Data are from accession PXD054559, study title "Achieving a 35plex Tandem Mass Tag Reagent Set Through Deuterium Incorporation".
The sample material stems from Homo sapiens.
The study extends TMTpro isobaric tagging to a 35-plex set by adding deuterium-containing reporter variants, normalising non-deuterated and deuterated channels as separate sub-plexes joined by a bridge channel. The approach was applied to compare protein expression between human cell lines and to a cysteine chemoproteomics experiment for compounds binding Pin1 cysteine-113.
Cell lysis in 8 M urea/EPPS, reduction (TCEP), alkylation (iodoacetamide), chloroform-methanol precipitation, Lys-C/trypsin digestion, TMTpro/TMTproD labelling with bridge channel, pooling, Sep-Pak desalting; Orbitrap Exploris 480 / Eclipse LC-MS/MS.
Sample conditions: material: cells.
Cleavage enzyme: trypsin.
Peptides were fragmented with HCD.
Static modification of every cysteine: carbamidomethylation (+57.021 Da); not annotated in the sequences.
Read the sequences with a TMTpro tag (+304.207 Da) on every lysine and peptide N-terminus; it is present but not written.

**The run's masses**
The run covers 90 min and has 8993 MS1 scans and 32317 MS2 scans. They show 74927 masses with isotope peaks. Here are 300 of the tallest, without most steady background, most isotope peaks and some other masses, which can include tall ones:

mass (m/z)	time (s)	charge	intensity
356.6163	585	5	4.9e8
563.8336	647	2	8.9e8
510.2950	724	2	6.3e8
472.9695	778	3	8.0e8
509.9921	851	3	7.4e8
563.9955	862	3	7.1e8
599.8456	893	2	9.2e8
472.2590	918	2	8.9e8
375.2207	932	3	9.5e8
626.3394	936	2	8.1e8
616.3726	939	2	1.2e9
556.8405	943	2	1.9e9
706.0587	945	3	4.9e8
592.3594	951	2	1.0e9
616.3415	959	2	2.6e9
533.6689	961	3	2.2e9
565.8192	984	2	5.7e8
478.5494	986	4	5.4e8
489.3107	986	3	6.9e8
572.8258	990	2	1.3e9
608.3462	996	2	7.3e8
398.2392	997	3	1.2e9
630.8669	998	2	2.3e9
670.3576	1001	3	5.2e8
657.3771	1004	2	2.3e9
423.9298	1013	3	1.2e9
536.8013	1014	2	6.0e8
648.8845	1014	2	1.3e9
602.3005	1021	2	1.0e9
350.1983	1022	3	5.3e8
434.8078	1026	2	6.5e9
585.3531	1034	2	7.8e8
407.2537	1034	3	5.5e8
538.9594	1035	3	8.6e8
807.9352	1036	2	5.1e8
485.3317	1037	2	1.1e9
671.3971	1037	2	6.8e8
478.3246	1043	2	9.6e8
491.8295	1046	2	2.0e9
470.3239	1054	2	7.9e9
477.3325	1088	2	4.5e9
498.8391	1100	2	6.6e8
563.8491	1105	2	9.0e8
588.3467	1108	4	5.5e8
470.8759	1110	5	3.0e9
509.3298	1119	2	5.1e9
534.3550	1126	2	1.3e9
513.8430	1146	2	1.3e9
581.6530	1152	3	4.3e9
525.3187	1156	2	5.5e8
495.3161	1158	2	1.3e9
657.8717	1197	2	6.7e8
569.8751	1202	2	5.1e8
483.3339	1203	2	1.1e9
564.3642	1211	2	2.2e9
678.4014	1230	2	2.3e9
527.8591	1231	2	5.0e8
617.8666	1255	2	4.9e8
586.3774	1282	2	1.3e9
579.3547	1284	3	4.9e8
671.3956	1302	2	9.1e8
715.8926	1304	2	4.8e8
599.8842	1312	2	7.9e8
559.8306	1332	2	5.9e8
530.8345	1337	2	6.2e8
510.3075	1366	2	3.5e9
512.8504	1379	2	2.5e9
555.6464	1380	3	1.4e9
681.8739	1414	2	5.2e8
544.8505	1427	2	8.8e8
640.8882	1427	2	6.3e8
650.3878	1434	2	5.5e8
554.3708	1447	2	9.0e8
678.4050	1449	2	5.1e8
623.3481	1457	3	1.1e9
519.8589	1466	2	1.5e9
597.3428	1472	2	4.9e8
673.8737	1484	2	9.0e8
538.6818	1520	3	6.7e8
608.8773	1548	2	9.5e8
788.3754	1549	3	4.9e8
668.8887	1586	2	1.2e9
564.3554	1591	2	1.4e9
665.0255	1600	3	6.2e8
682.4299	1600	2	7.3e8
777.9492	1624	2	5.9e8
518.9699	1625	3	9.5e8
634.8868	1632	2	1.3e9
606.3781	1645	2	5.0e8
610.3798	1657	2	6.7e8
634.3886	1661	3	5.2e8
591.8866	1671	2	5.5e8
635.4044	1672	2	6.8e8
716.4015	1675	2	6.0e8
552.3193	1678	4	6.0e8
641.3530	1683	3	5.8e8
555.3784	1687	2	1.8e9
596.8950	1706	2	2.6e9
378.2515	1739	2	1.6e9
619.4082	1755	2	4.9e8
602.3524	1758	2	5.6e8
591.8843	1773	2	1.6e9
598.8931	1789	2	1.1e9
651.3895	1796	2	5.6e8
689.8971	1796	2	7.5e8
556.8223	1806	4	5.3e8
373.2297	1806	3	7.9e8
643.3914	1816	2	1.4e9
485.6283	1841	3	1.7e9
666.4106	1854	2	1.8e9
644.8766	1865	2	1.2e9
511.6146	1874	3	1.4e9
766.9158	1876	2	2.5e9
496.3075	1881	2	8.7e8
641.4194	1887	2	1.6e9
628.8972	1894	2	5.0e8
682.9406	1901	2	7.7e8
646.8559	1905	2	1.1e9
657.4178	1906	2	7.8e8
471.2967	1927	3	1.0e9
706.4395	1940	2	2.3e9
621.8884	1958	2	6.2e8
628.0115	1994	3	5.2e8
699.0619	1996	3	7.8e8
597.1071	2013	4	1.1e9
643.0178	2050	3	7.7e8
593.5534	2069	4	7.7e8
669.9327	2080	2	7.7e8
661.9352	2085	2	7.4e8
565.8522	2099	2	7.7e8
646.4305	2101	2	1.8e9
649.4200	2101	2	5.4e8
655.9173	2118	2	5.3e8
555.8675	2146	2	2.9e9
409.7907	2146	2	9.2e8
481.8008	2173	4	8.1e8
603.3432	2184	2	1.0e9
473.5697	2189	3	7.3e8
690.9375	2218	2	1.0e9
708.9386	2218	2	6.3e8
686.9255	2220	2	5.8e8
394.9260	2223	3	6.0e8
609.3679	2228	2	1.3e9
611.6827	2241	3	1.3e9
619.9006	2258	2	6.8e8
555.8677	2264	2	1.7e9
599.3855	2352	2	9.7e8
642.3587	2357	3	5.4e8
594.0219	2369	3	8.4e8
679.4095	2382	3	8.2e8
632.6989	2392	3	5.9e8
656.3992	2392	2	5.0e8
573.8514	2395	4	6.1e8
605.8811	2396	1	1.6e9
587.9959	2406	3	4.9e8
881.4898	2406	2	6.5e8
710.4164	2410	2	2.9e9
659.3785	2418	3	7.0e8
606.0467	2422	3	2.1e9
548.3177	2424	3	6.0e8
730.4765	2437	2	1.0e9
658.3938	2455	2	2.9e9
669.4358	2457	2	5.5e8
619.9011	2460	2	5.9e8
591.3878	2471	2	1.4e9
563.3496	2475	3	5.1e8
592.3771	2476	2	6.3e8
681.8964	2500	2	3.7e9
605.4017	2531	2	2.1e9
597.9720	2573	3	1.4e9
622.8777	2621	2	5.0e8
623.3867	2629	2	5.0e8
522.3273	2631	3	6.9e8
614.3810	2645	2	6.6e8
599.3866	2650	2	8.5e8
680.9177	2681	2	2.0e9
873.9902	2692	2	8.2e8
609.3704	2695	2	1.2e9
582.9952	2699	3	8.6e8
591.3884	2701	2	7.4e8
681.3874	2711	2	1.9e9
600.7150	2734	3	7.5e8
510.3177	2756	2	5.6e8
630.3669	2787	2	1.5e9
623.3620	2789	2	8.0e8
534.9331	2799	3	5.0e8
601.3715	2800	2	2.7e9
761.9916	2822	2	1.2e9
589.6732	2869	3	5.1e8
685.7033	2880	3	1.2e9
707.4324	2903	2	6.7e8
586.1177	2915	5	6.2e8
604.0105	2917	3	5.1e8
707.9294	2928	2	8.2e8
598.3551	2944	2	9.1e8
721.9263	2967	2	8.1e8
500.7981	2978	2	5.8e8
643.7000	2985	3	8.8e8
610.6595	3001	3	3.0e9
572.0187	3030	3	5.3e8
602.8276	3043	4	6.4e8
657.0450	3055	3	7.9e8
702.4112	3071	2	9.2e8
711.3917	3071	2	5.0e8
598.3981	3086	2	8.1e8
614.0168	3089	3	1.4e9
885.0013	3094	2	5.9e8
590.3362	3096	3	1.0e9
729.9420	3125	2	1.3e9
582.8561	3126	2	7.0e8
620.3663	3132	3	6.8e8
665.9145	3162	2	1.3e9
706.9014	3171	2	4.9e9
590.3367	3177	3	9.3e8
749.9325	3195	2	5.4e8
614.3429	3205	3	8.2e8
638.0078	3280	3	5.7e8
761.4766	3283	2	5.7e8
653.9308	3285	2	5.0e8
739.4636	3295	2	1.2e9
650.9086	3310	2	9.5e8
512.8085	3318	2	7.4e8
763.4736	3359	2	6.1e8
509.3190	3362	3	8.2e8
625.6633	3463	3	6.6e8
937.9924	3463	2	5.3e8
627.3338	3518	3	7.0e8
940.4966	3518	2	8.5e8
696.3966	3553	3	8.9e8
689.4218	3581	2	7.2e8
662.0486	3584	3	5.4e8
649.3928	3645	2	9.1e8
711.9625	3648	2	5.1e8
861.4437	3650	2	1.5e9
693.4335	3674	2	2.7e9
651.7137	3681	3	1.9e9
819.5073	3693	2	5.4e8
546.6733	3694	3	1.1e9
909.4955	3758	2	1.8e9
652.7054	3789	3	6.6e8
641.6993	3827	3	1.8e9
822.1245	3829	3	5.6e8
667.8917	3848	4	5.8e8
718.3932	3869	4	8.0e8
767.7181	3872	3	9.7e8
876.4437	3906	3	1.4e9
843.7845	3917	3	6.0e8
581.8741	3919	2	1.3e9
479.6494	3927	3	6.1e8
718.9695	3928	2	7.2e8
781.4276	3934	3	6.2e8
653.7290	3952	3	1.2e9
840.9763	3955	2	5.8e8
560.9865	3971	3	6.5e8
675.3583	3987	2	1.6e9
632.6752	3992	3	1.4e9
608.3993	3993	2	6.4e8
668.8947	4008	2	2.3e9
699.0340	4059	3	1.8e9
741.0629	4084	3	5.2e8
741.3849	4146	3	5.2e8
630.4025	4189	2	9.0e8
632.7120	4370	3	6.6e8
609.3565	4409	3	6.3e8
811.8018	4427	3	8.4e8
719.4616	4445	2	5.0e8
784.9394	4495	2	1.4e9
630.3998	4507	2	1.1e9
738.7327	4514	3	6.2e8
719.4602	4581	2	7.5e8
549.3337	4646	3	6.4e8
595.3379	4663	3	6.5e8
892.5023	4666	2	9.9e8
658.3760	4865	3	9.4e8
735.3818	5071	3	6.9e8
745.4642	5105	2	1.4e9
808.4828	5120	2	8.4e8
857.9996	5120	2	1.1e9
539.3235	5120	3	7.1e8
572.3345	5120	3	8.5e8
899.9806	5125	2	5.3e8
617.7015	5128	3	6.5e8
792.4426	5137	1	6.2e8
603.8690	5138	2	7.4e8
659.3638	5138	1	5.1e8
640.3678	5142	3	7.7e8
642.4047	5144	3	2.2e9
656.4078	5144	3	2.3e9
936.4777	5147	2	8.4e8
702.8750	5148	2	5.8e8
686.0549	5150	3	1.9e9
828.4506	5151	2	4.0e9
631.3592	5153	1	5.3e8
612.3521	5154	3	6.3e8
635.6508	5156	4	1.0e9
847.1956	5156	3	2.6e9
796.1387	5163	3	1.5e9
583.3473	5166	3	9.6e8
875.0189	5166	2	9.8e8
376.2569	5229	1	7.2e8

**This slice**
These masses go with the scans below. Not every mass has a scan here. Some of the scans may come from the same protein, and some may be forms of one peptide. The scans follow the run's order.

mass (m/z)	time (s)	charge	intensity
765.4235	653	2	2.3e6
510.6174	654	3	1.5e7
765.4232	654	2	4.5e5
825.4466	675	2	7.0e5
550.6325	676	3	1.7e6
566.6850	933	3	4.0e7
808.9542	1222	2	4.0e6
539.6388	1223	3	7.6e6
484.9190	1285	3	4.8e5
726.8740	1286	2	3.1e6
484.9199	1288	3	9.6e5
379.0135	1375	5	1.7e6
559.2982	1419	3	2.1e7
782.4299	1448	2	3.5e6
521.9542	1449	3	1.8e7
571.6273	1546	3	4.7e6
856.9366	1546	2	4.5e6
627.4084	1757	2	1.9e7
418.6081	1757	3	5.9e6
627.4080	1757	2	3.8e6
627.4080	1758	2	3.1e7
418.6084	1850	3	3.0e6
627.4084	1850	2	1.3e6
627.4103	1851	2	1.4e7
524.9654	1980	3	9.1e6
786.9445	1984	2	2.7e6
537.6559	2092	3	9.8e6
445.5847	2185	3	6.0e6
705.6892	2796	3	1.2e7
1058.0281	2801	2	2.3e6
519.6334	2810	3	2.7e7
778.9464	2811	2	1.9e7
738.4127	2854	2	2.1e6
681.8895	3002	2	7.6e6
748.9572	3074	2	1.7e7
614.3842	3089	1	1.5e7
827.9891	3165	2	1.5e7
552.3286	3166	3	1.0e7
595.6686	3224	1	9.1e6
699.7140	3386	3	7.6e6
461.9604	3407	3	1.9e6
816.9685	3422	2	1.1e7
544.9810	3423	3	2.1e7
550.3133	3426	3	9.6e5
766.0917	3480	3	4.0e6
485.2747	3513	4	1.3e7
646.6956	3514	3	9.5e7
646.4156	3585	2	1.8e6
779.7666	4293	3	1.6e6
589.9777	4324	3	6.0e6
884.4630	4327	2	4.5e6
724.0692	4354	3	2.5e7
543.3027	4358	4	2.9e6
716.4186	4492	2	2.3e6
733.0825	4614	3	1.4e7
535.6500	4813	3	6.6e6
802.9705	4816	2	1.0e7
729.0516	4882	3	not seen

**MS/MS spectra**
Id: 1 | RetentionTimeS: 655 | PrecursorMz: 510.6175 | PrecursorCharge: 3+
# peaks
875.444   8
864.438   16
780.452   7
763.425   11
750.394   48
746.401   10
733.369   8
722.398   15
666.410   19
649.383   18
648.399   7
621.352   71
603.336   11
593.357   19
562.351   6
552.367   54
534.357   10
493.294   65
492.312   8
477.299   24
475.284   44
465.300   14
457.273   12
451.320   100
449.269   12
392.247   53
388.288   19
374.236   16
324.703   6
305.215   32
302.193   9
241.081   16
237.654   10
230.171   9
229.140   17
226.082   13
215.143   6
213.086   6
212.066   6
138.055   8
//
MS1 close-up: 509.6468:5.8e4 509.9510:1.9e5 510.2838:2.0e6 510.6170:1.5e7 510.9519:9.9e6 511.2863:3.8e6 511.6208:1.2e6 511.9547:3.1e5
Call: STQENNTK, 0.99
Protein: Nucleolysin TIAR (TIAL1, Q01085)
Peaks accounted for: y1 at 451.320, y2 at 552.367, y3 at 666.410, y4 at 780.452, b1 at 392.247, b2 at 493.294, b3 at 621.352, b4 at 750.394, b5 at 864.438, y2-H2O at 534.357, y3-H2O at 648.399, y3-NH3 at 649.383, y3-H2O++ at 324.703, y4-NH3 at 763.425, b2-H2O at 475.284, b3-H2O at 603.336, b4-NH3 at 733.369, a2 at 465.300, a3 at 593.357, a4 at 722.398, intact tag at 305.215

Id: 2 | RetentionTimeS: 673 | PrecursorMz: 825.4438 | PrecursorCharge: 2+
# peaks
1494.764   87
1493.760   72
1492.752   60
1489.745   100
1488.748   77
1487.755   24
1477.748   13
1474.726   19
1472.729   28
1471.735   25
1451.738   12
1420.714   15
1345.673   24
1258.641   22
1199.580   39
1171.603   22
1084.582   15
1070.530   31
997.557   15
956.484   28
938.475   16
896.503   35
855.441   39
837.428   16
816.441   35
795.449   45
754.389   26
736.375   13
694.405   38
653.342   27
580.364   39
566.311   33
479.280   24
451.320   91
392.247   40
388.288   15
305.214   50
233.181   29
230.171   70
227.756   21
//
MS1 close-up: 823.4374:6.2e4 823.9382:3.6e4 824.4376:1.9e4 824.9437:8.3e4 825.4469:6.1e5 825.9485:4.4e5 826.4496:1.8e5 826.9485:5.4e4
Call: SSSSTTTNEK, 0.99
Protein: AT-rich interactive domain-containing protein 1A (ARID1A, O14497)
Peaks accounted for: y1 at 451.320, y2 at 580.364, y3 at 694.405, y4 at 795.449, y5 at 896.503, y6 at 997.557, y7 at 1084.582, y8 at 1171.603, y9 at 1258.641, b1 at 392.247, b2 at 479.280, b3 at 566.311, b4 at 653.342, b5 at 754.389, b6 at 855.441, b7 at 956.484, b8 at 1070.530, b9 at 1199.580, b5-H2O at 736.375, b6-H2O at 837.428, b7-H2O at 938.475, parent-H2O++ at 816.441, intact tag at 305.214

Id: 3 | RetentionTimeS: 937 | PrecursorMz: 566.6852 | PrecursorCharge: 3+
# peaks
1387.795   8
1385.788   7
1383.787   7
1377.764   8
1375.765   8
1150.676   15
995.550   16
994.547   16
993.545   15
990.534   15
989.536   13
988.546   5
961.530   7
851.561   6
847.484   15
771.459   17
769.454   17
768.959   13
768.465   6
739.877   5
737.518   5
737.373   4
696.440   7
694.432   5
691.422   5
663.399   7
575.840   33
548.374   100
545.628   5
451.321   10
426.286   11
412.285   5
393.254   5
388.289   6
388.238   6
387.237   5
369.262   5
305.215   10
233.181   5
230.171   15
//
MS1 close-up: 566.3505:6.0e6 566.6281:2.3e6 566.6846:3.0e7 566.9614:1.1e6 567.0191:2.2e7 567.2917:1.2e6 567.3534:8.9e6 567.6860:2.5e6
Call: KNPSDPK, 0.99
Protein: Delta(14)-sterol reductase LBR (LBR, Q14739)
Peaks accounted for: y1 at 451.321, y2 at 548.374, y3 at 663.399, y5 at 847.484, y6 at 961.530, b1 at 737.518, b1++ at 369.262, b2 at 851.561, b2++ at 426.286, b5 at 1150.676, b5++ at 575.840, intact tag at 305.215

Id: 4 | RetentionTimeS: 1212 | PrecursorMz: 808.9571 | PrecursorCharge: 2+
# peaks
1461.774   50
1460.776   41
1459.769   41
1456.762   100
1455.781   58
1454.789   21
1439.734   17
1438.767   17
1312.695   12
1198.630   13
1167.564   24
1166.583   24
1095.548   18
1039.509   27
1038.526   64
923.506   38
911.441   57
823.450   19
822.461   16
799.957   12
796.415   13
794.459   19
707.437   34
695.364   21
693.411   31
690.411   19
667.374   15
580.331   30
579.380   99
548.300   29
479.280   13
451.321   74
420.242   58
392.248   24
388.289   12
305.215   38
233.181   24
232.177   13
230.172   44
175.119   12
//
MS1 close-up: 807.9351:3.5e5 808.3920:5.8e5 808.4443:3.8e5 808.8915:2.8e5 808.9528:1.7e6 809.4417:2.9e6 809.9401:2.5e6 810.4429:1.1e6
Call: SSTLTEDGAK, 0.99
Protein: AT-rich interactive domain-containing protein 1A (ARID1A, O14497)
Peaks accounted for: y1 at 451.321, y3 at 579.380, y5 at 823.450, b1 at 392.248, b2 at 479.280, b3 at 580.331, b4 at 693.411, b5 at 794.459, b6 at 923.506, b7 at 1038.526, b8 at 1095.548, b9 at 1166.583, parent-H2O++ at 799.957, intact tag at 305.215
Looks chimeric with: DQFTDQQK [z=2] - b2 at 548.300, y3 at 707.437, b4 at 796.415, y4 at 822.461, b5 at 911.441, b6 at 1039.509, b7 at 1167.564

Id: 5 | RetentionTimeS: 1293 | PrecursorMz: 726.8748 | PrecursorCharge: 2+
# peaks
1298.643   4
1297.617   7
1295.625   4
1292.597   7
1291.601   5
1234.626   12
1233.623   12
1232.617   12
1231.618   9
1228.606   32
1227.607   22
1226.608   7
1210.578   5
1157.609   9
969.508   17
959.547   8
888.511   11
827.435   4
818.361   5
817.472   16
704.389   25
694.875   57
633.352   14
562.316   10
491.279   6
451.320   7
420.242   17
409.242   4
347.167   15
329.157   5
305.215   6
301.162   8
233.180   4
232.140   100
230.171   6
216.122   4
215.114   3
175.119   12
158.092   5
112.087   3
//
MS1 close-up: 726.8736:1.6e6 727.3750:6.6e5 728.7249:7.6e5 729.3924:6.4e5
Call: DAAAALAAM(+15.99)N(+0.98)GR, 0.99
Protein: Nucleolysin TIAR (TIAL1, Q01085)
Peaks accounted for: y1 at 175.119, y2 at 232.140, y3 at 347.167, b1 at 420.242, b2 at 491.279, b3 at 562.316, b4 at 633.352, b5 at 704.389, b6 at 817.472, b7 at 888.511, b8 at 959.547, y1-NH3 at 158.092, y2-NH3 at 215.114, y3-H2O at 329.157, y9-CH4SO at 827.435, y11-CH4SO at 969.508, b10-CH4SO at 1157.609, parent-CH4SO++ at 694.875, R-NH3 immonium at 112.087, intact tag at 305.215

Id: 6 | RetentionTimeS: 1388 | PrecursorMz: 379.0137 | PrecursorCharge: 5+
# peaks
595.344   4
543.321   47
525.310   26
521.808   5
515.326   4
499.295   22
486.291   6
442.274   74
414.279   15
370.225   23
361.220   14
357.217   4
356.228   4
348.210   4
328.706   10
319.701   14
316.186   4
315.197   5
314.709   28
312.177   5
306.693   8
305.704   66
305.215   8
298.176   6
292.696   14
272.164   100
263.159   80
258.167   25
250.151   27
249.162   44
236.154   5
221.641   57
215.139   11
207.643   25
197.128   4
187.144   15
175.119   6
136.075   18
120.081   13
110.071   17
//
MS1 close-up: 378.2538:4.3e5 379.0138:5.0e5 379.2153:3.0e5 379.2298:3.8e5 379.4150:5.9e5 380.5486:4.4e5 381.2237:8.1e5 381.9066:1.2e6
Call: YLRPHAFYQVHR, 0.90
Protein: Nuclear factor of activated T-cells, cytoplasmic 3 (NFATC3, Q12968)
Peaks accounted for: y1 at 175.119, y2 at 312.177, b5++ at 486.291, b6++ at 521.808, b6+++ at 348.210, b7++ at 595.344, H immonium at 110.071, F immonium at 120.081, Y immonium at 136.075, intact tag at 305.215

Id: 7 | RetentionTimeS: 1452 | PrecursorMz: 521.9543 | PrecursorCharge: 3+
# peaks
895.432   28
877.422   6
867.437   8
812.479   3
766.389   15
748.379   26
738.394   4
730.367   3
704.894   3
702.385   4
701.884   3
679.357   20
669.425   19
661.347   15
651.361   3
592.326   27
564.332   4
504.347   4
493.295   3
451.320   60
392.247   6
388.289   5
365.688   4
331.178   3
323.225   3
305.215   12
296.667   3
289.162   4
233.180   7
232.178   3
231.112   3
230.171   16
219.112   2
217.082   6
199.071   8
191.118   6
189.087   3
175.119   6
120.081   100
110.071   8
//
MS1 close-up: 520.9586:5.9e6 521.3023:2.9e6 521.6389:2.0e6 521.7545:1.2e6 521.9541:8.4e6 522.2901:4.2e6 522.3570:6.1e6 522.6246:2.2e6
Call: SEASSEFAK, 0.98
Protein: Pre-mRNA-splicing factor ATP-dependent RNA helicase PRP16 (DHX38, Q92620)
Peaks accounted for: y1 at 451.320, y3 at 669.425, b1 at 392.247, b3 at 592.326, b4 at 679.357, b5 at 766.389, b6 at 895.432, y2-H2O at 504.347, b4-H2O at 661.347, b5-H2O at 748.379, b6-H2O at 877.422, a2 at 493.295, a3 at 564.332, a4 at 651.361, a5 at 738.394, a6 at 867.437, internal SE-CO at 189.087, internal FA-CO at 191.118, internal SE-H2O at 199.071, internal SE at 217.082, internal FA at 219.112, F immonium at 120.081, intact tag at 305.215

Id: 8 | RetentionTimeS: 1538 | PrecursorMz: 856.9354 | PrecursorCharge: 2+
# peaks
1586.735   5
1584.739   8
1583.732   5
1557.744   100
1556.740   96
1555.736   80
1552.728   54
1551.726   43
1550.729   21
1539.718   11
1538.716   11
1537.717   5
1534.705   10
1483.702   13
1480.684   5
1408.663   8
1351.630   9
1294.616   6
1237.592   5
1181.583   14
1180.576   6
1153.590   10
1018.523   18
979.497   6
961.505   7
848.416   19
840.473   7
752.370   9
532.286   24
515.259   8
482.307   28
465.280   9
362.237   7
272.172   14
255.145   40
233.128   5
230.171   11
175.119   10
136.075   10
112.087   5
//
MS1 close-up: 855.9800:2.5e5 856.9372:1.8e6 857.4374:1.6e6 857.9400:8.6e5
Call: GGGGGGSGGIGYPYPR, 0.99
Protein: Heterogeneous nuclear ribonucleoprotein U (HNRNPU, Q00839)
Peaks accounted for: y1 at 175.119, y2 at 272.172, y4 at 532.286, y6 at 752.370, y9 at 979.497, y12 at 1180.576, y13 at 1237.592, y14 at 1294.616, y15 at 1351.630, b1 at 362.237, b9 at 848.416, b10 at 961.505, b11 at 1018.523, b12 at 1181.583, y2-NH3 at 255.145, y4-NH3 at 515.259, a12 at 1153.590, R-NH3 immonium at 112.087, Y immonium at 136.075

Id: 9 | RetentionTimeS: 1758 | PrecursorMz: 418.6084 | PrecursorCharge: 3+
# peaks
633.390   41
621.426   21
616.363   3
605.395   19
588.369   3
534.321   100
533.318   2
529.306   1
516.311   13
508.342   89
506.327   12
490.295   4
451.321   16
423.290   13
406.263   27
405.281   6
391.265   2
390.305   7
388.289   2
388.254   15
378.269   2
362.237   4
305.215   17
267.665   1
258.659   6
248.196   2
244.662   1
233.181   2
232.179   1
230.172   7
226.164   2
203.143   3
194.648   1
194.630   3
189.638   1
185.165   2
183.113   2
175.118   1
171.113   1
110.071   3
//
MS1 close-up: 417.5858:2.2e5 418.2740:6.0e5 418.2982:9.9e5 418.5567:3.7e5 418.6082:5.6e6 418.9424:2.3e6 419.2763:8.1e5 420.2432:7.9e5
Call: TVAGIGK, 0.85
Protein: Bile salt export pump (ABCB11, O95342)
Peaks accounted for: y1 at 451.321, y1++ at 226.164, y2 at 508.342, y3 at 621.426, b1 at 406.263, b4 at 633.390, a1 at 378.269, a4 at 605.395, internal VA at 171.113, intact tag at 305.215

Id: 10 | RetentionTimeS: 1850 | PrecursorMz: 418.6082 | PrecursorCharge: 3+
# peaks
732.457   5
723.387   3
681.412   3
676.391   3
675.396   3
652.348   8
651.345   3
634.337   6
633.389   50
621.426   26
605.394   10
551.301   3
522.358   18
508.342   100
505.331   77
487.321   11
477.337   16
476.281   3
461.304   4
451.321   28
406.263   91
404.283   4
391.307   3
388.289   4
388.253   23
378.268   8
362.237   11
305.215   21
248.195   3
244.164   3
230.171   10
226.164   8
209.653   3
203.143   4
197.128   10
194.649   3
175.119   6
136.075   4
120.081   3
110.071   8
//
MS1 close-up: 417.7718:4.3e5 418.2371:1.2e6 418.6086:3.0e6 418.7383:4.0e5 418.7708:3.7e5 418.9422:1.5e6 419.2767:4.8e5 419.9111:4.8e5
Same precursor as scan 9, but 2 min later. Shared peaks include that scan's b1, b4, y1, y1++, y2 and y3.
Call: TVAGIGK, 0.95
Protein: Bile salt export pump (ABCB11, O95342)
Peaks accounted for: y1 at 451.321, y1++ at 226.164, y2 at 508.342, y3 at 621.426, b1 at 406.263, b2 at 505.331, b4 at 633.389, y5-NH3 at 732.457, b2-H2O at 487.321, a1 at 378.268, a2 at 477.337, a4 at 605.394, intact tag at 305.215

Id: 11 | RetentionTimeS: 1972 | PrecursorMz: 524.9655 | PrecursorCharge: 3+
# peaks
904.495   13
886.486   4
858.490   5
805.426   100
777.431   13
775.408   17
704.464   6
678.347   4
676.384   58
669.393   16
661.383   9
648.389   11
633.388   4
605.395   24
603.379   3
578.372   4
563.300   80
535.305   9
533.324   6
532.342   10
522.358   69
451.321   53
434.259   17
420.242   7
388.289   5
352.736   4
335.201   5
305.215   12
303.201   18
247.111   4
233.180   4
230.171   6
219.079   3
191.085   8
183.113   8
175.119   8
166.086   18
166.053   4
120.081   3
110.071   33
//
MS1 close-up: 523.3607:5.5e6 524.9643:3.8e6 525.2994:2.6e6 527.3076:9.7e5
Call: EEIEVM(+15.99)AK, 0.99
Protein: CAAX prenyl protease 1 homolog (ZMPSTE24, O75844)
Peaks accounted for: y1 at 451.321, y2 at 522.358, y3 at 669.393, y3++ at 335.201, b1 at 434.259, b2 at 563.300, b3 at 676.384, b4 at 805.426, b5 at 904.495, y3-CH4SO at 605.395, y3-CH4SO++ at 303.201, y4-CH4SO at 704.464, b5-H2O at 886.486, a2 at 535.305, a3 at 648.389, a4 at 777.431, internal M(+15.99)A-CO at 191.085, internal M(+15.99)A at 219.079, internal VM(+15.99) at 247.111, intact tag at 305.215

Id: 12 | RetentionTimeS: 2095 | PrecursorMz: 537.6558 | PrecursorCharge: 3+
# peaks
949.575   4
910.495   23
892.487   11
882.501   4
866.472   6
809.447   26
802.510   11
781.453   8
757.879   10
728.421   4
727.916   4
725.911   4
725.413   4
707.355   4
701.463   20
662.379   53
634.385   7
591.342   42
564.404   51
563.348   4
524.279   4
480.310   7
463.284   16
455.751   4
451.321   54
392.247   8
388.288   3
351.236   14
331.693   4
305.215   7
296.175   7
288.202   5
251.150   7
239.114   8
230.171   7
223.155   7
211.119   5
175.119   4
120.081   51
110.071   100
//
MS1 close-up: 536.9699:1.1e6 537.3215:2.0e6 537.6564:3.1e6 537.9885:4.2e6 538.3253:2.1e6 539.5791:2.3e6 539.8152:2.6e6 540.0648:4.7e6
Call: SAQAFTHLK, 0.99
Protein: Nuclear RNA export factor 1 (NXF1, Q9UBU9)
Peaks accounted for: y1 at 451.321, y2 at 564.404, y3 at 701.463, y3++ at 351.236, y4 at 802.510, y5 at 949.575, b1 at 392.247, b2 at 463.284, b3 at 591.342, b4 at 662.379, b5 at 809.447, b6 at 910.495, b7++ at 524.279, b6-H2O at 892.487, a3 at 563.348, a4 at 634.385, a5 at 781.453, a6 at 882.501, internal TH-CO at 211.119, internal HL-CO at 223.155, internal TH at 239.114, internal HL at 251.150, H immonium at 110.071, F immonium at 120.081, intact tag at 305.215

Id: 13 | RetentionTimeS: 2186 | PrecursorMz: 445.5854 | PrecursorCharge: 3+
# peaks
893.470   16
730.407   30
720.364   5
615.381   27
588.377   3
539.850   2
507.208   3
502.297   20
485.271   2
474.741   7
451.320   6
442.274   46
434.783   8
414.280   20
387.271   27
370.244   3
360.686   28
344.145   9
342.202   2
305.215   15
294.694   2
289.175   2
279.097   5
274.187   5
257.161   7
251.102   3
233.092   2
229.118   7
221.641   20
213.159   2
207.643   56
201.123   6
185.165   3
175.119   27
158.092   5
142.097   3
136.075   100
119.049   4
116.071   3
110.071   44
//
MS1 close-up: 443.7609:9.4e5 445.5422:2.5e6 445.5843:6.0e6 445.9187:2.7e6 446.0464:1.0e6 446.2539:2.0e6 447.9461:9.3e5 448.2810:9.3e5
Call: HYDLDLVR, 0.99
Protein: N-acylethanolamine-hydrolyzing acid amidase (NAAA, Q02083)
Peaks accounted for: y1 at 175.119, y2 at 274.187, y3 at 387.271, y4 at 502.297, y5 at 615.381, y6 at 730.407, y7 at 893.470, b1 at 442.274, b1++ at 221.641, b3 at 720.364, b3++ at 360.686, b5++ at 474.741, y1-NH3 at 158.092, y2-NH3 at 257.161, y3-NH3 at 370.244, y4-NH3 at 485.271, a1 at 414.280, internal LV-CO at 185.165, internal DL-CO at 201.123, internal LV at 213.159, internal DL at 229.118, internal YD-CO at 251.102, internal YD at 279.097, internal LDL at 342.202, internal DLD at 344.145, internal YDLD at 507.208, H immonium at 110.071, Y immonium at 136.075, intact tag at 305.215

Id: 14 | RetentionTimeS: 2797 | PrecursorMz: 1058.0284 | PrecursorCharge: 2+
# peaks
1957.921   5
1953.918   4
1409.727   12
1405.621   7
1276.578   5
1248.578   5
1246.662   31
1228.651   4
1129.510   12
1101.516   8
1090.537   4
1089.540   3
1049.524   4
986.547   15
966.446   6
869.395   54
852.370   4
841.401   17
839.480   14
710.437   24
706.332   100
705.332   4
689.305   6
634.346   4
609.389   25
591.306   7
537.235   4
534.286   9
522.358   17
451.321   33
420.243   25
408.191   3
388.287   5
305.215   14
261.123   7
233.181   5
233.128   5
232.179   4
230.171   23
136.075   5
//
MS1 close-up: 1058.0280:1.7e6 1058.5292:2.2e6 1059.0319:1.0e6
Call: DNGDYPYFETSAK, 0.99
Protein: Ras-related protein Rab-9A (RAB9A, P51151)
Peaks accounted for: y1 at 451.321, y2 at 522.358, y3 at 609.389, y4 at 710.437, y5 at 839.480, y6 at 986.547, y8 at 1246.662, y9 at 1409.727, b1 at 420.243, b2 at 534.286, b3 at 591.306, b4 at 706.332, b5 at 869.395, b6 at 966.446, b7 at 1129.510, b8 at 1276.578, b9 at 1405.621, y8-H2O at 1228.651, b4-NH3 at 689.305, b5-NH3 at 852.370, a5 at 841.401, a7 at 1101.516, a8 at 1248.578, parent-NH3++ at 1049.524, internal YP-CO at 233.128, internal YP at 261.123, internal PYF at 408.191, internal PYFE at 537.235, Y immonium at 136.075, intact tag at 305.215

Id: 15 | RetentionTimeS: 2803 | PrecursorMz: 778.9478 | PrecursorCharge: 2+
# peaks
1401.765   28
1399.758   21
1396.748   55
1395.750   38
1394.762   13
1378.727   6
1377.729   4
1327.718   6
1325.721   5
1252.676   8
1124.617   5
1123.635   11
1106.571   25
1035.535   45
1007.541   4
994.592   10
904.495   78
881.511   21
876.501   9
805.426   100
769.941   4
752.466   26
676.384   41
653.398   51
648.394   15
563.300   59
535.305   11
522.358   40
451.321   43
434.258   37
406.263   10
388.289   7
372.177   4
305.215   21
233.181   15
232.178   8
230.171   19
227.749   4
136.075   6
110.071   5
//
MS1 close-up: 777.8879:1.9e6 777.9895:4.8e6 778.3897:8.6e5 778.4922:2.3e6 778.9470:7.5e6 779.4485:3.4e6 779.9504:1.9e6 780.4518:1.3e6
Compared with scan 11, this peptide measures about 15.99 Da lighter. Shared peaks include that scan's b1, b2, b3, b4, b5, y1 and y2. Moved by the same mass: that scan's y3 to 653.398.
Call: EEIEVMAK, 0.99
Protein: CAAX prenyl protease 1 homolog (ZMPSTE24, O75844)
Peaks accounted for: y1 at 451.321, y2 at 522.358, y3 at 653.398, y4 at 752.466, y5 at 881.511, y6 at 994.592, y7 at 1123.635, b1 at 434.258, b2 at 563.300, b3 at 676.384, b4 at 805.426, b5 at 904.495, b6 at 1035.535, b7 at 1106.571, a1 at 406.263, a2 at 535.305, a3 at 648.394, a5 at 876.501, a6 at 1007.541, parent-H2O++ at 769.941, internal EIE at 372.177, intact tag at 305.215

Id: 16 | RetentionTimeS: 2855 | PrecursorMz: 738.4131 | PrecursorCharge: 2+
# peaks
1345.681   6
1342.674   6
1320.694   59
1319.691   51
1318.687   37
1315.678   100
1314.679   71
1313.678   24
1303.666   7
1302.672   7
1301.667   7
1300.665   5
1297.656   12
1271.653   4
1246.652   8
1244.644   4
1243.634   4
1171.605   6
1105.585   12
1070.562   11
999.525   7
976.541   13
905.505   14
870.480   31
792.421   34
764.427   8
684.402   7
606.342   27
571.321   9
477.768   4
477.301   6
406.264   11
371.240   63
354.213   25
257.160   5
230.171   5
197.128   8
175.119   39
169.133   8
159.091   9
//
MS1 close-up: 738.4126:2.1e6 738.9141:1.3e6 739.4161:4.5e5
Call: TAEWIAEPVR, 0.99
Protein: Large ribosomal subunit protein mL62 (MRPL58, Q14197)
Peaks accounted for: y1 at 175.119, y3 at 371.240, y5 at 571.321, y6 at 684.402, y7 at 870.480, y8 at 999.525, y9 at 1070.562, b1 at 406.264, b2 at 477.301, b3 at 606.342, b4 at 792.421, b5 at 905.505, b6 at 976.541, b7 at 1105.585, y2-NH3 at 257.160, y3-NH3 at 354.213, a4 at 764.427, internal PV-CO at 169.133, internal PV at 197.128, W immonium at 159.091

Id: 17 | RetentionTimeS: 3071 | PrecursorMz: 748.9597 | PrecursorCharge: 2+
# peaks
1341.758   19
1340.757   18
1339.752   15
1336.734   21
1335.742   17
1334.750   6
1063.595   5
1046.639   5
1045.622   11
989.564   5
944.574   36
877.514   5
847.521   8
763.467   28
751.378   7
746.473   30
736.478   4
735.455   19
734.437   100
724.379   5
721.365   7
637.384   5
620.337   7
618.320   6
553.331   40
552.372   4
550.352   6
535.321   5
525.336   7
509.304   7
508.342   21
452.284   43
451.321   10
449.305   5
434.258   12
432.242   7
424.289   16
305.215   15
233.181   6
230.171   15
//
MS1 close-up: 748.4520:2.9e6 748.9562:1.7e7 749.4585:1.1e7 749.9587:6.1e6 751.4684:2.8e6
Call: FTPLPEGK, 0.90
Protein: CAAX prenyl protease 1 homolog (ZMPSTE24, O75844)
Peaks accounted for: y1 at 451.321, y2 at 508.342, y3 at 637.384, y4 at 734.437, y5 at 847.521, y6 at 944.574, y7 at 1045.622, b1 at 452.284, b2 at 553.331, b4 at 763.467, b6 at 989.564, b2-H2O at 535.321, a1 at 424.289, a2 at 525.336, intact tag at 305.215

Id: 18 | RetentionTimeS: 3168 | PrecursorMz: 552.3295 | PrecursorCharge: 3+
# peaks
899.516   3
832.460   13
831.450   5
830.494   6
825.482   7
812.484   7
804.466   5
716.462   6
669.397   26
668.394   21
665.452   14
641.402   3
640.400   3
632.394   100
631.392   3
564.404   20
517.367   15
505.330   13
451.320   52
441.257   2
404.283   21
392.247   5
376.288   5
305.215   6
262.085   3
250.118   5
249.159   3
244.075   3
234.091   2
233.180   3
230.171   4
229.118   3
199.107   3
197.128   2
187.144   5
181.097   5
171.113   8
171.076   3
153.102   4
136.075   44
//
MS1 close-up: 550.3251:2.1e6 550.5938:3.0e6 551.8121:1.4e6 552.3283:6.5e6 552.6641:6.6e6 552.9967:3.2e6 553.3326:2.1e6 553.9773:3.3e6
Call: VLDPTCTIK, 0.99
Protein: U3 small nucleolar RNA-associated protein 15 homolog (UTP15, Q8TED0)
Peaks accounted for: y1 at 451.320, y2 at 564.404, y3 at 665.452, y4 at 825.482, b1 at 404.283, b2 at 517.367, b3 at 632.394, b5 at 830.494, b5-H2O at 812.484, a1 at 376.288, internal PT-CO at 171.113, internal PT-H2O at 181.097, internal PT at 199.107, internal LD at 229.118, internal TC-CO at 234.091, internal TC-H2O at 244.075, internal TC at 262.085, intact tag at 305.215

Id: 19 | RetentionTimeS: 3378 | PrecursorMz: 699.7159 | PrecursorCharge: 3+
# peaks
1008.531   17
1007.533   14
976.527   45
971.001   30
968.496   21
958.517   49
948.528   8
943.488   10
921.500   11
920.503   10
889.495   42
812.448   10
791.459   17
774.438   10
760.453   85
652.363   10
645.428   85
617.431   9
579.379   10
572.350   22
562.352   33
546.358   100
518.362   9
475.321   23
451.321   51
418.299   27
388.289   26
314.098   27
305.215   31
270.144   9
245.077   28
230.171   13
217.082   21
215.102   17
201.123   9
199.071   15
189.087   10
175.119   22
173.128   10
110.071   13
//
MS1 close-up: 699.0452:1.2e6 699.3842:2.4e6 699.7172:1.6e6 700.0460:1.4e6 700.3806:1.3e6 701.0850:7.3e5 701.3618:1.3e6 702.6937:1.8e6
Call: no confident match

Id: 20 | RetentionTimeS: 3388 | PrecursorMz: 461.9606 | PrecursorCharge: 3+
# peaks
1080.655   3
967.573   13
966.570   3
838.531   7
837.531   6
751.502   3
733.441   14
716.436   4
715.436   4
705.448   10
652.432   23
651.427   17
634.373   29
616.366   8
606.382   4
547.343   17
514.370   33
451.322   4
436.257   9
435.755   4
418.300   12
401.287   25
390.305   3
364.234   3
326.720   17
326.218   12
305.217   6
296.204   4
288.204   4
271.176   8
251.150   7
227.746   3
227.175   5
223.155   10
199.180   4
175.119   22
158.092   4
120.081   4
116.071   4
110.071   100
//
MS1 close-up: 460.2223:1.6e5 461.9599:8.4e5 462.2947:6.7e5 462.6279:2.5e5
Call: LESVHIILR, 0.99
Protein: Exportin-7 (XPO7, Q9UIA9)
Peaks accounted for: y1 at 175.119, y2 at 288.204, y3 at 401.287, y4 at 514.370, y5 at 651.427, y5++ at 326.218, y7 at 837.531, y8 at 966.570, b1 at 418.300, b2 at 547.343, b3 at 634.373, b4 at 733.441, b5++ at 435.755, y1-NH3 at 158.092, y2-NH3 at 271.176, b3-H2O at 616.366, b4-H2O at 715.436, a1 at 390.305, a3 at 606.382, a4 at 705.448, internal II-CO at 199.180, internal HI-CO at 223.155, internal II at 227.175, internal HI at 251.150, internal HII at 364.234, H immonium at 110.071, intact tag at 305.217

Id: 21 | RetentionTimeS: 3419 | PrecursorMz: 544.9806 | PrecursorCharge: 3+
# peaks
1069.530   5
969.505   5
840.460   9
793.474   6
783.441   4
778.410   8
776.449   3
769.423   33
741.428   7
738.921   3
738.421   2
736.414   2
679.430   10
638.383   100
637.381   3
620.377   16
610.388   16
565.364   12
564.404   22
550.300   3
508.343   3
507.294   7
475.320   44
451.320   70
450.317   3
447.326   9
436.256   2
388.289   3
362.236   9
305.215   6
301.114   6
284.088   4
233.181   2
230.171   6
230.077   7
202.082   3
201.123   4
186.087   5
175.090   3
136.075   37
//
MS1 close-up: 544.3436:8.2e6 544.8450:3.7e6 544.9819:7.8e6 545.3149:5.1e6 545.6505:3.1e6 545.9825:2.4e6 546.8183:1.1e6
Call: GLYMANDLK, 0.99
Protein: Glutathione S-transferase kappa 1 (GSTK1, Q9Y2Q3)
Peaks accounted for: y1 at 451.320, y2 at 564.404, y3 at 679.430, y4 at 793.474, b1 at 362.236, b2 at 475.320, b3 at 638.383, b4 at 769.423, b5 at 840.460, b7 at 1069.530, y4-NH3 at 776.449, b3-H2O at 620.377, a2 at 447.326, a3 at 610.388, a4 at 741.428, internal AN at 186.087, internal ND-CO at 202.082, internal ND at 230.077, internal AND at 301.114, Y immonium at 136.075, intact tag at 305.215

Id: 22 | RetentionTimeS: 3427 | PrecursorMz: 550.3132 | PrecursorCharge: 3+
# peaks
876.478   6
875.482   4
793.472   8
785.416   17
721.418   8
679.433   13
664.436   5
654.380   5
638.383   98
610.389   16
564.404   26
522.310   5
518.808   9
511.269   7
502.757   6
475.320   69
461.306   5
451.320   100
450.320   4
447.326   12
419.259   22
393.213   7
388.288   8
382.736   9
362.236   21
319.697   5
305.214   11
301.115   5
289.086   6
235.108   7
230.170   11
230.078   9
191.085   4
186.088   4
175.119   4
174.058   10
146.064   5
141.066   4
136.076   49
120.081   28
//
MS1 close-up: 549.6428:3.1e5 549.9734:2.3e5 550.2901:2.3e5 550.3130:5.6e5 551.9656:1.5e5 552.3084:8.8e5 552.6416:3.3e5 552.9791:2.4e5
Relative to scan 21, this peptide measures about 16.00 Da heavier. The peaks in common include that scan's b1, b2, b3, y1, y2, y3 and y4. Moved by the same mass: that scan's b4 to 785.416.
Call: GLYM(+15.99)ANDLK, 0.99
Protein: Glutathione S-transferase kappa 1 (GSTK1, Q9Y2Q3)
Peaks accounted for: y1 at 451.320, y2 at 564.404, y3 at 679.433, y4 at 793.472, b1 at 362.236, b2 at 475.320, b3 at 638.383, b4 at 785.416, b4-CH4SO at 721.418, a2 at 447.326, a3 at 610.389, internal AN at 186.088, internal ND at 230.078, internal AND at 301.115, Y immonium at 136.076, intact tag at 305.214

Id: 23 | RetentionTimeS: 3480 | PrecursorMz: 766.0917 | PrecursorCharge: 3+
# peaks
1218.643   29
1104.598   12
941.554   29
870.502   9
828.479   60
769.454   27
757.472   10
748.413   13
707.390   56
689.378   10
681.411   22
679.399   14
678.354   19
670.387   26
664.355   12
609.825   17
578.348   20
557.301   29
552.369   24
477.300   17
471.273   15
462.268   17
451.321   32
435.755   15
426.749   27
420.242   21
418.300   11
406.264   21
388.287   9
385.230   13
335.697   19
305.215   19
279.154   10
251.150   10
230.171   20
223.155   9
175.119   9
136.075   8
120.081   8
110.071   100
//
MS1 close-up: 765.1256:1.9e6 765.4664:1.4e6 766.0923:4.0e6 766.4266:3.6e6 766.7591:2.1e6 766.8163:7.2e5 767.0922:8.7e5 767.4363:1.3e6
Call: DHLVTAYNHLFETK, 0.99
Protein: Peptidyl-prolyl cis-trans isomerase FKBP3 (FKBP3, Q00688)
Peaks accounted for: y1 at 451.321, y2 at 552.369, y3 at 681.411, y4 at 828.479, b1 at 420.242, b2 at 557.301, b2++ at 279.154, b3 at 670.387, b3++ at 335.697, b4 at 769.454, b4++ at 385.230, b5 at 870.502, b5++ at 435.755, b6++ at 471.273, b7 at 1104.598, b8 at 1218.643, b8++ at 609.825, b9++ at 678.354, b5-H2O++ at 426.749, b6-H2O++ at 462.268, internal HL-CO at 223.155, internal HL at 251.150, H immonium at 110.071, F immonium at 120.081, Y immonium at 136.075, intact tag at 305.215

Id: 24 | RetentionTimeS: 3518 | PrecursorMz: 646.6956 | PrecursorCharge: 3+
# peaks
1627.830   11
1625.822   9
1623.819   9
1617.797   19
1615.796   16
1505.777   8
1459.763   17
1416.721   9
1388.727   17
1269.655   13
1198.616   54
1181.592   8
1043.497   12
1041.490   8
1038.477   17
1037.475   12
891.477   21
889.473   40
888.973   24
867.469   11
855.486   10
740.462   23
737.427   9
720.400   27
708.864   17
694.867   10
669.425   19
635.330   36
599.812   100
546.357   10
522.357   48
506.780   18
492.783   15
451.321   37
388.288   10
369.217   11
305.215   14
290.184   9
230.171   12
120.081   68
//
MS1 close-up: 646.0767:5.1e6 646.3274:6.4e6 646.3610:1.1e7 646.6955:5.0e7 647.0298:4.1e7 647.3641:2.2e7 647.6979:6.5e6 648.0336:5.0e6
Call: RFEFQADAFAK, 0.99
Protein: CAAX prenyl protease 1 homolog (ZMPSTE24, O75844)
Peaks accounted for: y1 at 451.321, y2 at 522.357, y3 at 669.425, y4 at 740.462, y5 at 855.486, b3 at 737.427, b3++ at 369.217, b5++ at 506.780, b7 at 1198.616, b7++ at 599.812, b8 at 1269.655, b8++ at 635.330, b9 at 1416.721, b9++ at 708.864, y10-H2O at 1459.763, b3-NH3 at 720.400, b4-NH3 at 867.469, b7-NH3 at 1181.592, a9 at 1388.727, F immonium at 120.081, intact tag at 305.215

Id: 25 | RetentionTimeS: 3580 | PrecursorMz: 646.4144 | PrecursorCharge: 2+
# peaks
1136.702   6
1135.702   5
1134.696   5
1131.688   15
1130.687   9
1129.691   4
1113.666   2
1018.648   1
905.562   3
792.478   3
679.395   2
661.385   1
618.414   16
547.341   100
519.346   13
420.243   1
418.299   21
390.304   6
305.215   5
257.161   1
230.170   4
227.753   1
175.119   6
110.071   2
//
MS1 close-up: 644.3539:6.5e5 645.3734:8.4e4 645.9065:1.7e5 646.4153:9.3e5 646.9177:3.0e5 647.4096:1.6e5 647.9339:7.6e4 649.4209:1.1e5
Call: TVSSLIIVR, 0.90
Protein: Transmembrane protein 131 (TMEM131, Q92545)
Peaks accounted for: y1 at 175.119, b4 at 679.395, b5 at 792.478, b6 at 905.562, b7 at 1018.648, y2-NH3 at 257.161, b4-H2O at 661.385, intact tag at 305.215

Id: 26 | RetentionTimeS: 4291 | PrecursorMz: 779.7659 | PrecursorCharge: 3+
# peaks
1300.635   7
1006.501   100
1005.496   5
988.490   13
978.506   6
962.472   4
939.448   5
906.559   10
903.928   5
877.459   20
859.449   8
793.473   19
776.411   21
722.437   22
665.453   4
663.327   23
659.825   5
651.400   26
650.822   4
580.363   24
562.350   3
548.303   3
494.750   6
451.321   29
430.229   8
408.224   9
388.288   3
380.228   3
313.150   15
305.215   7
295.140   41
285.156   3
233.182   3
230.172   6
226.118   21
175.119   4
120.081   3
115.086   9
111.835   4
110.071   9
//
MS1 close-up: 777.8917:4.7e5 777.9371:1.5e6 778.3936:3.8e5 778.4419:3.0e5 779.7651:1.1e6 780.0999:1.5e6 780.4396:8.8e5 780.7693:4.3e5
Call: NEDITEPQSILAAAEK, 0.99
Protein: Glutathione S-transferase kappa 1 (GSTK1, Q9Y2Q3)
Peaks accounted for: y1 at 451.321, y2 at 580.363, y3 at 651.400, y4 at 722.437, y5 at 793.473, y6 at 906.559, b2 at 548.303, b3 at 663.327, b4 at 776.411, b5 at 877.459, b6 at 1006.501, y2-H2O at 562.350, b5-H2O at 859.449, b6-H2O at 988.490, b9-H2O at 1300.635, a6 at 978.506, internal PQ at 226.118, internal PQS-H2O at 295.140, internal PQS at 313.150, intact tag at 305.215

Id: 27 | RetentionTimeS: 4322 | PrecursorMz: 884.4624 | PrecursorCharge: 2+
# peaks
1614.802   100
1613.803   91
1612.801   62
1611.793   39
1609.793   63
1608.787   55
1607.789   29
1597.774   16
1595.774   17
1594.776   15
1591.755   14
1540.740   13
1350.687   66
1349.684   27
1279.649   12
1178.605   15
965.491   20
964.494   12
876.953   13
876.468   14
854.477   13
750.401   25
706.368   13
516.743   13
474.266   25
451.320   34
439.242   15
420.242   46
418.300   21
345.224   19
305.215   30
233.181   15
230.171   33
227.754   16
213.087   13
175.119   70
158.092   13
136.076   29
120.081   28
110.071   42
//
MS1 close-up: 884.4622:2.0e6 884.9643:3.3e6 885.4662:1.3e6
Call: DATNVAAAFEEAVR, 0.90
Protein: Ras-related protein Rab-9A (RAB9A, P51151)
Peaks accounted for: y1 at 175.119, y3 at 345.224, y4 at 474.266, b1 at 420.242, b4 at 706.368, b6 at 876.468, y1-NH3 at 158.092, F immonium at 120.081, intact tag at 305.215

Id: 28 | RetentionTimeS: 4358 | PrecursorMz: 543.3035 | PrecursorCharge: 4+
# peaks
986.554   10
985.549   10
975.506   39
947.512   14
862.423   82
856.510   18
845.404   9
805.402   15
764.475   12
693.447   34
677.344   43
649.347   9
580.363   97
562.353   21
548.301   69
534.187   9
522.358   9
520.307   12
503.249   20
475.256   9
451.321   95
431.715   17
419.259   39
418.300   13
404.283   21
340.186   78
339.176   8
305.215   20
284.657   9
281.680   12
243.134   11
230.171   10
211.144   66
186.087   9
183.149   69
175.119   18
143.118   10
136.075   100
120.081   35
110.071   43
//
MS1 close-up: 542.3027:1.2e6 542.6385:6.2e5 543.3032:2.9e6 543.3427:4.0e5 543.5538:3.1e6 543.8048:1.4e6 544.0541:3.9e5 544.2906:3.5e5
Call: NEEQGIPLEYLEK, 0.99
Protein: Deoxycytidine kinase (DCK, P27707)
Peaks accounted for: y1 at 451.321, y2 at 580.363, y3 at 693.447, y4 at 856.510, y5 at 985.549, b1 at 419.259, b2 at 548.301, b3 at 677.344, b4 at 805.402, b5 at 862.423, b6 at 975.506, y2-H2O at 562.353, y2-H2O++ at 281.680, b5-NH3 at 845.404, a2 at 520.307, a3 at 649.347, a6 at 947.512, internal IP-CO at 183.149, internal QG at 186.087, internal IP at 211.144, internal LE at 243.134, internal PLE at 340.186, internal PLEY at 503.249, Y immonium at 136.075, intact tag at 305.215, y5 iso1 at 986.554

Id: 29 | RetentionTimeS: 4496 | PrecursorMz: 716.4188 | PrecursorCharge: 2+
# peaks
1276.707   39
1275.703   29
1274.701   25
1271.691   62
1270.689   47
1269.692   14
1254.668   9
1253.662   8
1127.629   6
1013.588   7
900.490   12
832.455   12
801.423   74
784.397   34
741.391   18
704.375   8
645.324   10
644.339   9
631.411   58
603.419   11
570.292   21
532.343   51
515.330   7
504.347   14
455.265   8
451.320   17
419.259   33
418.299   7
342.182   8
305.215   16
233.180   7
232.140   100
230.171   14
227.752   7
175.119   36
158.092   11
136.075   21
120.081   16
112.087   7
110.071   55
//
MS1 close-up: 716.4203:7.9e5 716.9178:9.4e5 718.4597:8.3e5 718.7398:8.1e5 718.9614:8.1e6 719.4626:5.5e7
Call: NLVPPFLDGR, 0.99
Protein: Pre-mRNA-splicing factor ATP-dependent RNA helicase PRP16 (DHX38, Q92620)
Peaks accounted for: y1 at 175.119, y2 at 232.140, y6 at 704.375, y7 at 801.423, y8 at 900.490, y9 at 1013.588, b1 at 419.259, b2 at 532.343, b3 at 631.411, y1-NH3 at 158.092, y7-NH3 at 784.397, a2 at 504.347, a3 at 603.419, internal PPF at 342.182, internal PPFL at 455.265, internal PPFLD at 570.292, R-NH3 immonium at 112.087, F immonium at 120.081, intact tag at 305.215

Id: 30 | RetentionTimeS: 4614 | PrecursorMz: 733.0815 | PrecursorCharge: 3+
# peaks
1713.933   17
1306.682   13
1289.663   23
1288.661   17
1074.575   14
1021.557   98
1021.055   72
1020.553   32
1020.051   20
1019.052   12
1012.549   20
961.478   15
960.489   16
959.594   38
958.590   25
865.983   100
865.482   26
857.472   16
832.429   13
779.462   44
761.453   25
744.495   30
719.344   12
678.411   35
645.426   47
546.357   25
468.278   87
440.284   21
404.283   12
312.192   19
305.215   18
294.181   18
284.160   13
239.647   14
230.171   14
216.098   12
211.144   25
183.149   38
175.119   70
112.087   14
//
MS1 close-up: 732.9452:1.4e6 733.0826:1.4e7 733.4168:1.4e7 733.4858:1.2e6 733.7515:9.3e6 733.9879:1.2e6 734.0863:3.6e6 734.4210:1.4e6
Call: YPLTISQLQIEEFRR, 0.90
Protein: Carbonic anhydrase-related protein (CA8, P35219)
Peaks accounted for: y1 at 175.119, y3++ at 239.647, y14++ at 865.482, b1 at 468.278, b3 at 678.411, b4 at 779.462, y5-NH3 at 719.344, y6-NH3 at 832.429, y7-NH3 at 960.489, y10-NH3 at 1288.661, b4-H2O at 761.453, a1 at 440.284, internal PLT-H2O at 294.181, internal PLT at 312.192, R-NH3 immonium at 112.087, intact tag at 305.215, y10-NH3 iso1 at 1289.663

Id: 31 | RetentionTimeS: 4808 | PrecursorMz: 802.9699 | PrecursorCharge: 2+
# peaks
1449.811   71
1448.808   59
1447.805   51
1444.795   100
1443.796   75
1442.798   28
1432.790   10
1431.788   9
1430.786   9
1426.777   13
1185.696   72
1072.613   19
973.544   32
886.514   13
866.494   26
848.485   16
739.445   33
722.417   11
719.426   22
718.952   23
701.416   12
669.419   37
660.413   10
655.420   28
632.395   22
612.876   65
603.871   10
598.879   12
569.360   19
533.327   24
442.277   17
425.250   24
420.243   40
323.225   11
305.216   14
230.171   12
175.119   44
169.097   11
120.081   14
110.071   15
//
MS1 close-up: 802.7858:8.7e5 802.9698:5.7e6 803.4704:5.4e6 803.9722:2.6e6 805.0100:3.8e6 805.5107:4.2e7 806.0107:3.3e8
Call: DLVSFPLSPAVR, 0.99
Protein: DNA repair protein RAD51 homolog 3 (RAD51C, O43502)
Peaks accounted for: y1 at 175.119, y4 at 442.277, y7 at 739.445, y8 at 886.514, y9 at 973.544, y10 at 1072.613, y11 at 1185.696, b1 at 420.243, b2 at 533.327, b3 at 632.395, b4 at 719.426, b5 at 866.494, y4-NH3 at 425.250, y7-NH3 at 722.417, b4-H2O at 701.416, b5-H2O at 848.485, F immonium at 120.081, intact tag at 305.216

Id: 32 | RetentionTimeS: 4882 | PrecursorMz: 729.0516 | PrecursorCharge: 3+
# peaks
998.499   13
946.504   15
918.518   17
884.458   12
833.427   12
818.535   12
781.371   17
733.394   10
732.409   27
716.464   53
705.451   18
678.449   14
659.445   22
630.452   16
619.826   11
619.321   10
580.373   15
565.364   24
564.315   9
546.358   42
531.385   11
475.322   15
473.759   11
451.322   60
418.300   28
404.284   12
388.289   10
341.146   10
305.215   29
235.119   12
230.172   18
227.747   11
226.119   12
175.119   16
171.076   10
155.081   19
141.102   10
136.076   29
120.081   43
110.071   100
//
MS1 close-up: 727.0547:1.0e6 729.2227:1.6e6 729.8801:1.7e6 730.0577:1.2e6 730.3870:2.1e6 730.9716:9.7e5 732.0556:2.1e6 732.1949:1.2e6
Call: LGALGPAGDMNGTFLYQR, 0.90
Protein: NHS-like protein 1 (NHSL1, Q5SYE7)
Peaks accounted for: y1 at 175.119, y7 at 884.458, y8 at 998.499, b1 at 418.300, b2 at 475.322, b3 at 546.358, b4 at 659.445, b5 at 716.464, internal GPA at 226.119, internal PAGD at 341.146, F immonium at 120.081, Y immonium at 136.076, intact tag at 305.215

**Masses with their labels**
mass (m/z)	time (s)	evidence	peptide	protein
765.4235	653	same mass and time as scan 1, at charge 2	STQENNTK	TIAL1
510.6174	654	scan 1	STQENNTK	TIAL1
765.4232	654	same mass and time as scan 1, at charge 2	STQENNTK	TIAL1
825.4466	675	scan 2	SSSSTTTNEK	ARID1A
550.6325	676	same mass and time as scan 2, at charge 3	SSSSTTTNEK	ARID1A
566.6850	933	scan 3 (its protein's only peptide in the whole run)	KNPSDPK	LBR (rests on one peptide)
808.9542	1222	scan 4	SSTLTEDGAK	ARID1A
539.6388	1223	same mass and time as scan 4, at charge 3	SSTLTEDGAK	ARID1A
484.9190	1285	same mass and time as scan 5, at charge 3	DAAAALAAM(+15.99)N(+0.98)GR	TIAL1
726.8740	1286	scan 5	DAAAALAAM(+15.99)N(+0.98)GR	TIAL1
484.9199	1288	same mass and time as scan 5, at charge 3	DAAAALAAM(+15.99)N(+0.98)GR	TIAL1
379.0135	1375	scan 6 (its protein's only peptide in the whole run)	YLRPHAFYQVHR	NFATC3 (rests on one peptide)
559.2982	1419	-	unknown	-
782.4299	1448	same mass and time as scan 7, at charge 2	SEASSEFAK	DHX38
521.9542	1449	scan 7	SEASSEFAK	DHX38
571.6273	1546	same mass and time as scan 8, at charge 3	GGGGGGSGGIGYPYPR	HNRNPU
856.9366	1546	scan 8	GGGGGGSGGIGYPYPR	HNRNPU
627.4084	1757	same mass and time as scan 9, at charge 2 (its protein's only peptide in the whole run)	TVAGIGK	ABCB11 (rests on one peptide)
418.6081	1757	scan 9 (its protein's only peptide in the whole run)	TVAGIGK	ABCB11 (rests on one peptide)
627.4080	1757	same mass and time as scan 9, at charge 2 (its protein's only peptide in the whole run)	TVAGIGK	ABCB11 (rests on one peptide)
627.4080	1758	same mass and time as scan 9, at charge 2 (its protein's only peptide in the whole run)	TVAGIGK	ABCB11 (rests on one peptide)
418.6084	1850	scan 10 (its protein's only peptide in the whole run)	TVAGIGK	ABCB11 (rests on one peptide)
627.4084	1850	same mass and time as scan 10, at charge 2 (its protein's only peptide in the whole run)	TVAGIGK	ABCB11 (rests on one peptide)
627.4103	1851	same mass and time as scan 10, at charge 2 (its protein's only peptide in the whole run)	TVAGIGK	ABCB11 (rests on one peptide)
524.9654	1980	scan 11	EEIEVM(+15.99)AK	ZMPSTE24
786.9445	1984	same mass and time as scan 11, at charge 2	EEIEVM(+15.99)AK	ZMPSTE24
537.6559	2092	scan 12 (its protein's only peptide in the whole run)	SAQAFTHLK	NXF1 (rests on one peptide)
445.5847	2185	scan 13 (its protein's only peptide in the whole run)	HYDLDLVR	NAAA (rests on one peptide)
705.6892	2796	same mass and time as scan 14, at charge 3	DNGDYPYFETSAK	RAB9A
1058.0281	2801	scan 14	DNGDYPYFETSAK	RAB9A
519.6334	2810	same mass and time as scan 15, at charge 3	EEIEVMAK	ZMPSTE24
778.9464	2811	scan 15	EEIEVMAK	ZMPSTE24
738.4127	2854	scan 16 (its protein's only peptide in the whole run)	TAEWIAEPVR	MRPL58 (rests on one peptide)
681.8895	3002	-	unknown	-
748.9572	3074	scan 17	FTPLPEGK	ZMPSTE24
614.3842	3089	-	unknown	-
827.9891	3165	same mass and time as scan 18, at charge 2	VLDPTCTIK	UTP15
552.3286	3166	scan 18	VLDPTCTIK	UTP15
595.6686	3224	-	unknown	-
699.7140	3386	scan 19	unknown	-
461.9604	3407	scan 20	LESVHIILR	XPO7
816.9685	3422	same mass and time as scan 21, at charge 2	GLYMANDLK	GSTK1
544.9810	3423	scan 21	GLYMANDLK	GSTK1
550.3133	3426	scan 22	GLYM(+15.99)ANDLK	GSTK1
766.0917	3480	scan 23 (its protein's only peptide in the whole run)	DHLVTAYNHLFETK	FKBP3 (rests on one peptide)
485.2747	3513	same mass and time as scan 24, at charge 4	RFEFQADAFAK	ZMPSTE24
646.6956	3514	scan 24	RFEFQADAFAK	ZMPSTE24
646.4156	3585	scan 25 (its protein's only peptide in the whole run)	TVSSLIIVR	TMEM131 (rests on one peptide)
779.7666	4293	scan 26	NEDITEPQSILAAAEK	GSTK1
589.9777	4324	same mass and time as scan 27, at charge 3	DATNVAAAFEEAVR	RAB9A
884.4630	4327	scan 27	DATNVAAAFEEAVR	RAB9A
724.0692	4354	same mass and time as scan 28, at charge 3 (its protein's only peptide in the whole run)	NEEQGIPLEYLEK	DCK (rests on one peptide)
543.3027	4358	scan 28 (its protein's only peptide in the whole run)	NEEQGIPLEYLEK	DCK (rests on one peptide)
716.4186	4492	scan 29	NLVPPFLDGR	DHX38
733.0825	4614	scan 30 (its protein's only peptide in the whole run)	YPLTISQLQIEEFRR	CA8 (rests on one peptide)
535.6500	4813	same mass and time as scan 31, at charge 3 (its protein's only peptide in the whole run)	DLVSFPLSPAVR	RAD51C (rests on one peptide)
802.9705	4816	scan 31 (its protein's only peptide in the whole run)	DLVSFPLSPAVR	RAD51C (rests on one peptide)
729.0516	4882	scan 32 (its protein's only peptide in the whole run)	LGALGPAGDMNGTFLYQR	NHSL1 (rests on one peptide)

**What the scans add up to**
- Scans 1 and 5: 2 peptides of Nucleolysin TIAR (TIAL1, Q01085). These scans cover residues 60-71 and 182-189 of its 375 residues.
- Scans 2 and 4: 2 peptides of AT-rich interactive domain-containing protein 1A (ARID1A, O14497). These scans cover residues 998-1007 and 1919-1928 of its 2285 residues.
- Scans 7 and 29: 2 peptides of Pre-mRNA-splicing factor ATP-dependent RNA helicase PRP16 (DHX38, Q92620). These scans cover residues 411-420 and 513-521 of its 1227 residues.
- Scans 11, 15, 17 and 24: 3 peptides of CAAX prenyl protease 1 homolog (ZMPSTE24, O75844). These scans cover residues 226-233, 236-243 and 413-423 of its 475 residues.
- Scans 14 and 27: 2 peptides of Ras-related protein Rab-9A (RAB9A, P51151). These scans cover residues 144-170 of its 201 residues.
- Scans 21, 22 and 26: 2 peptides of Glutathione S-transferase kappa 1 (GSTK1, Q9Y2Q3). These scans cover residues 63-71 and 129-144 of its 226 residues.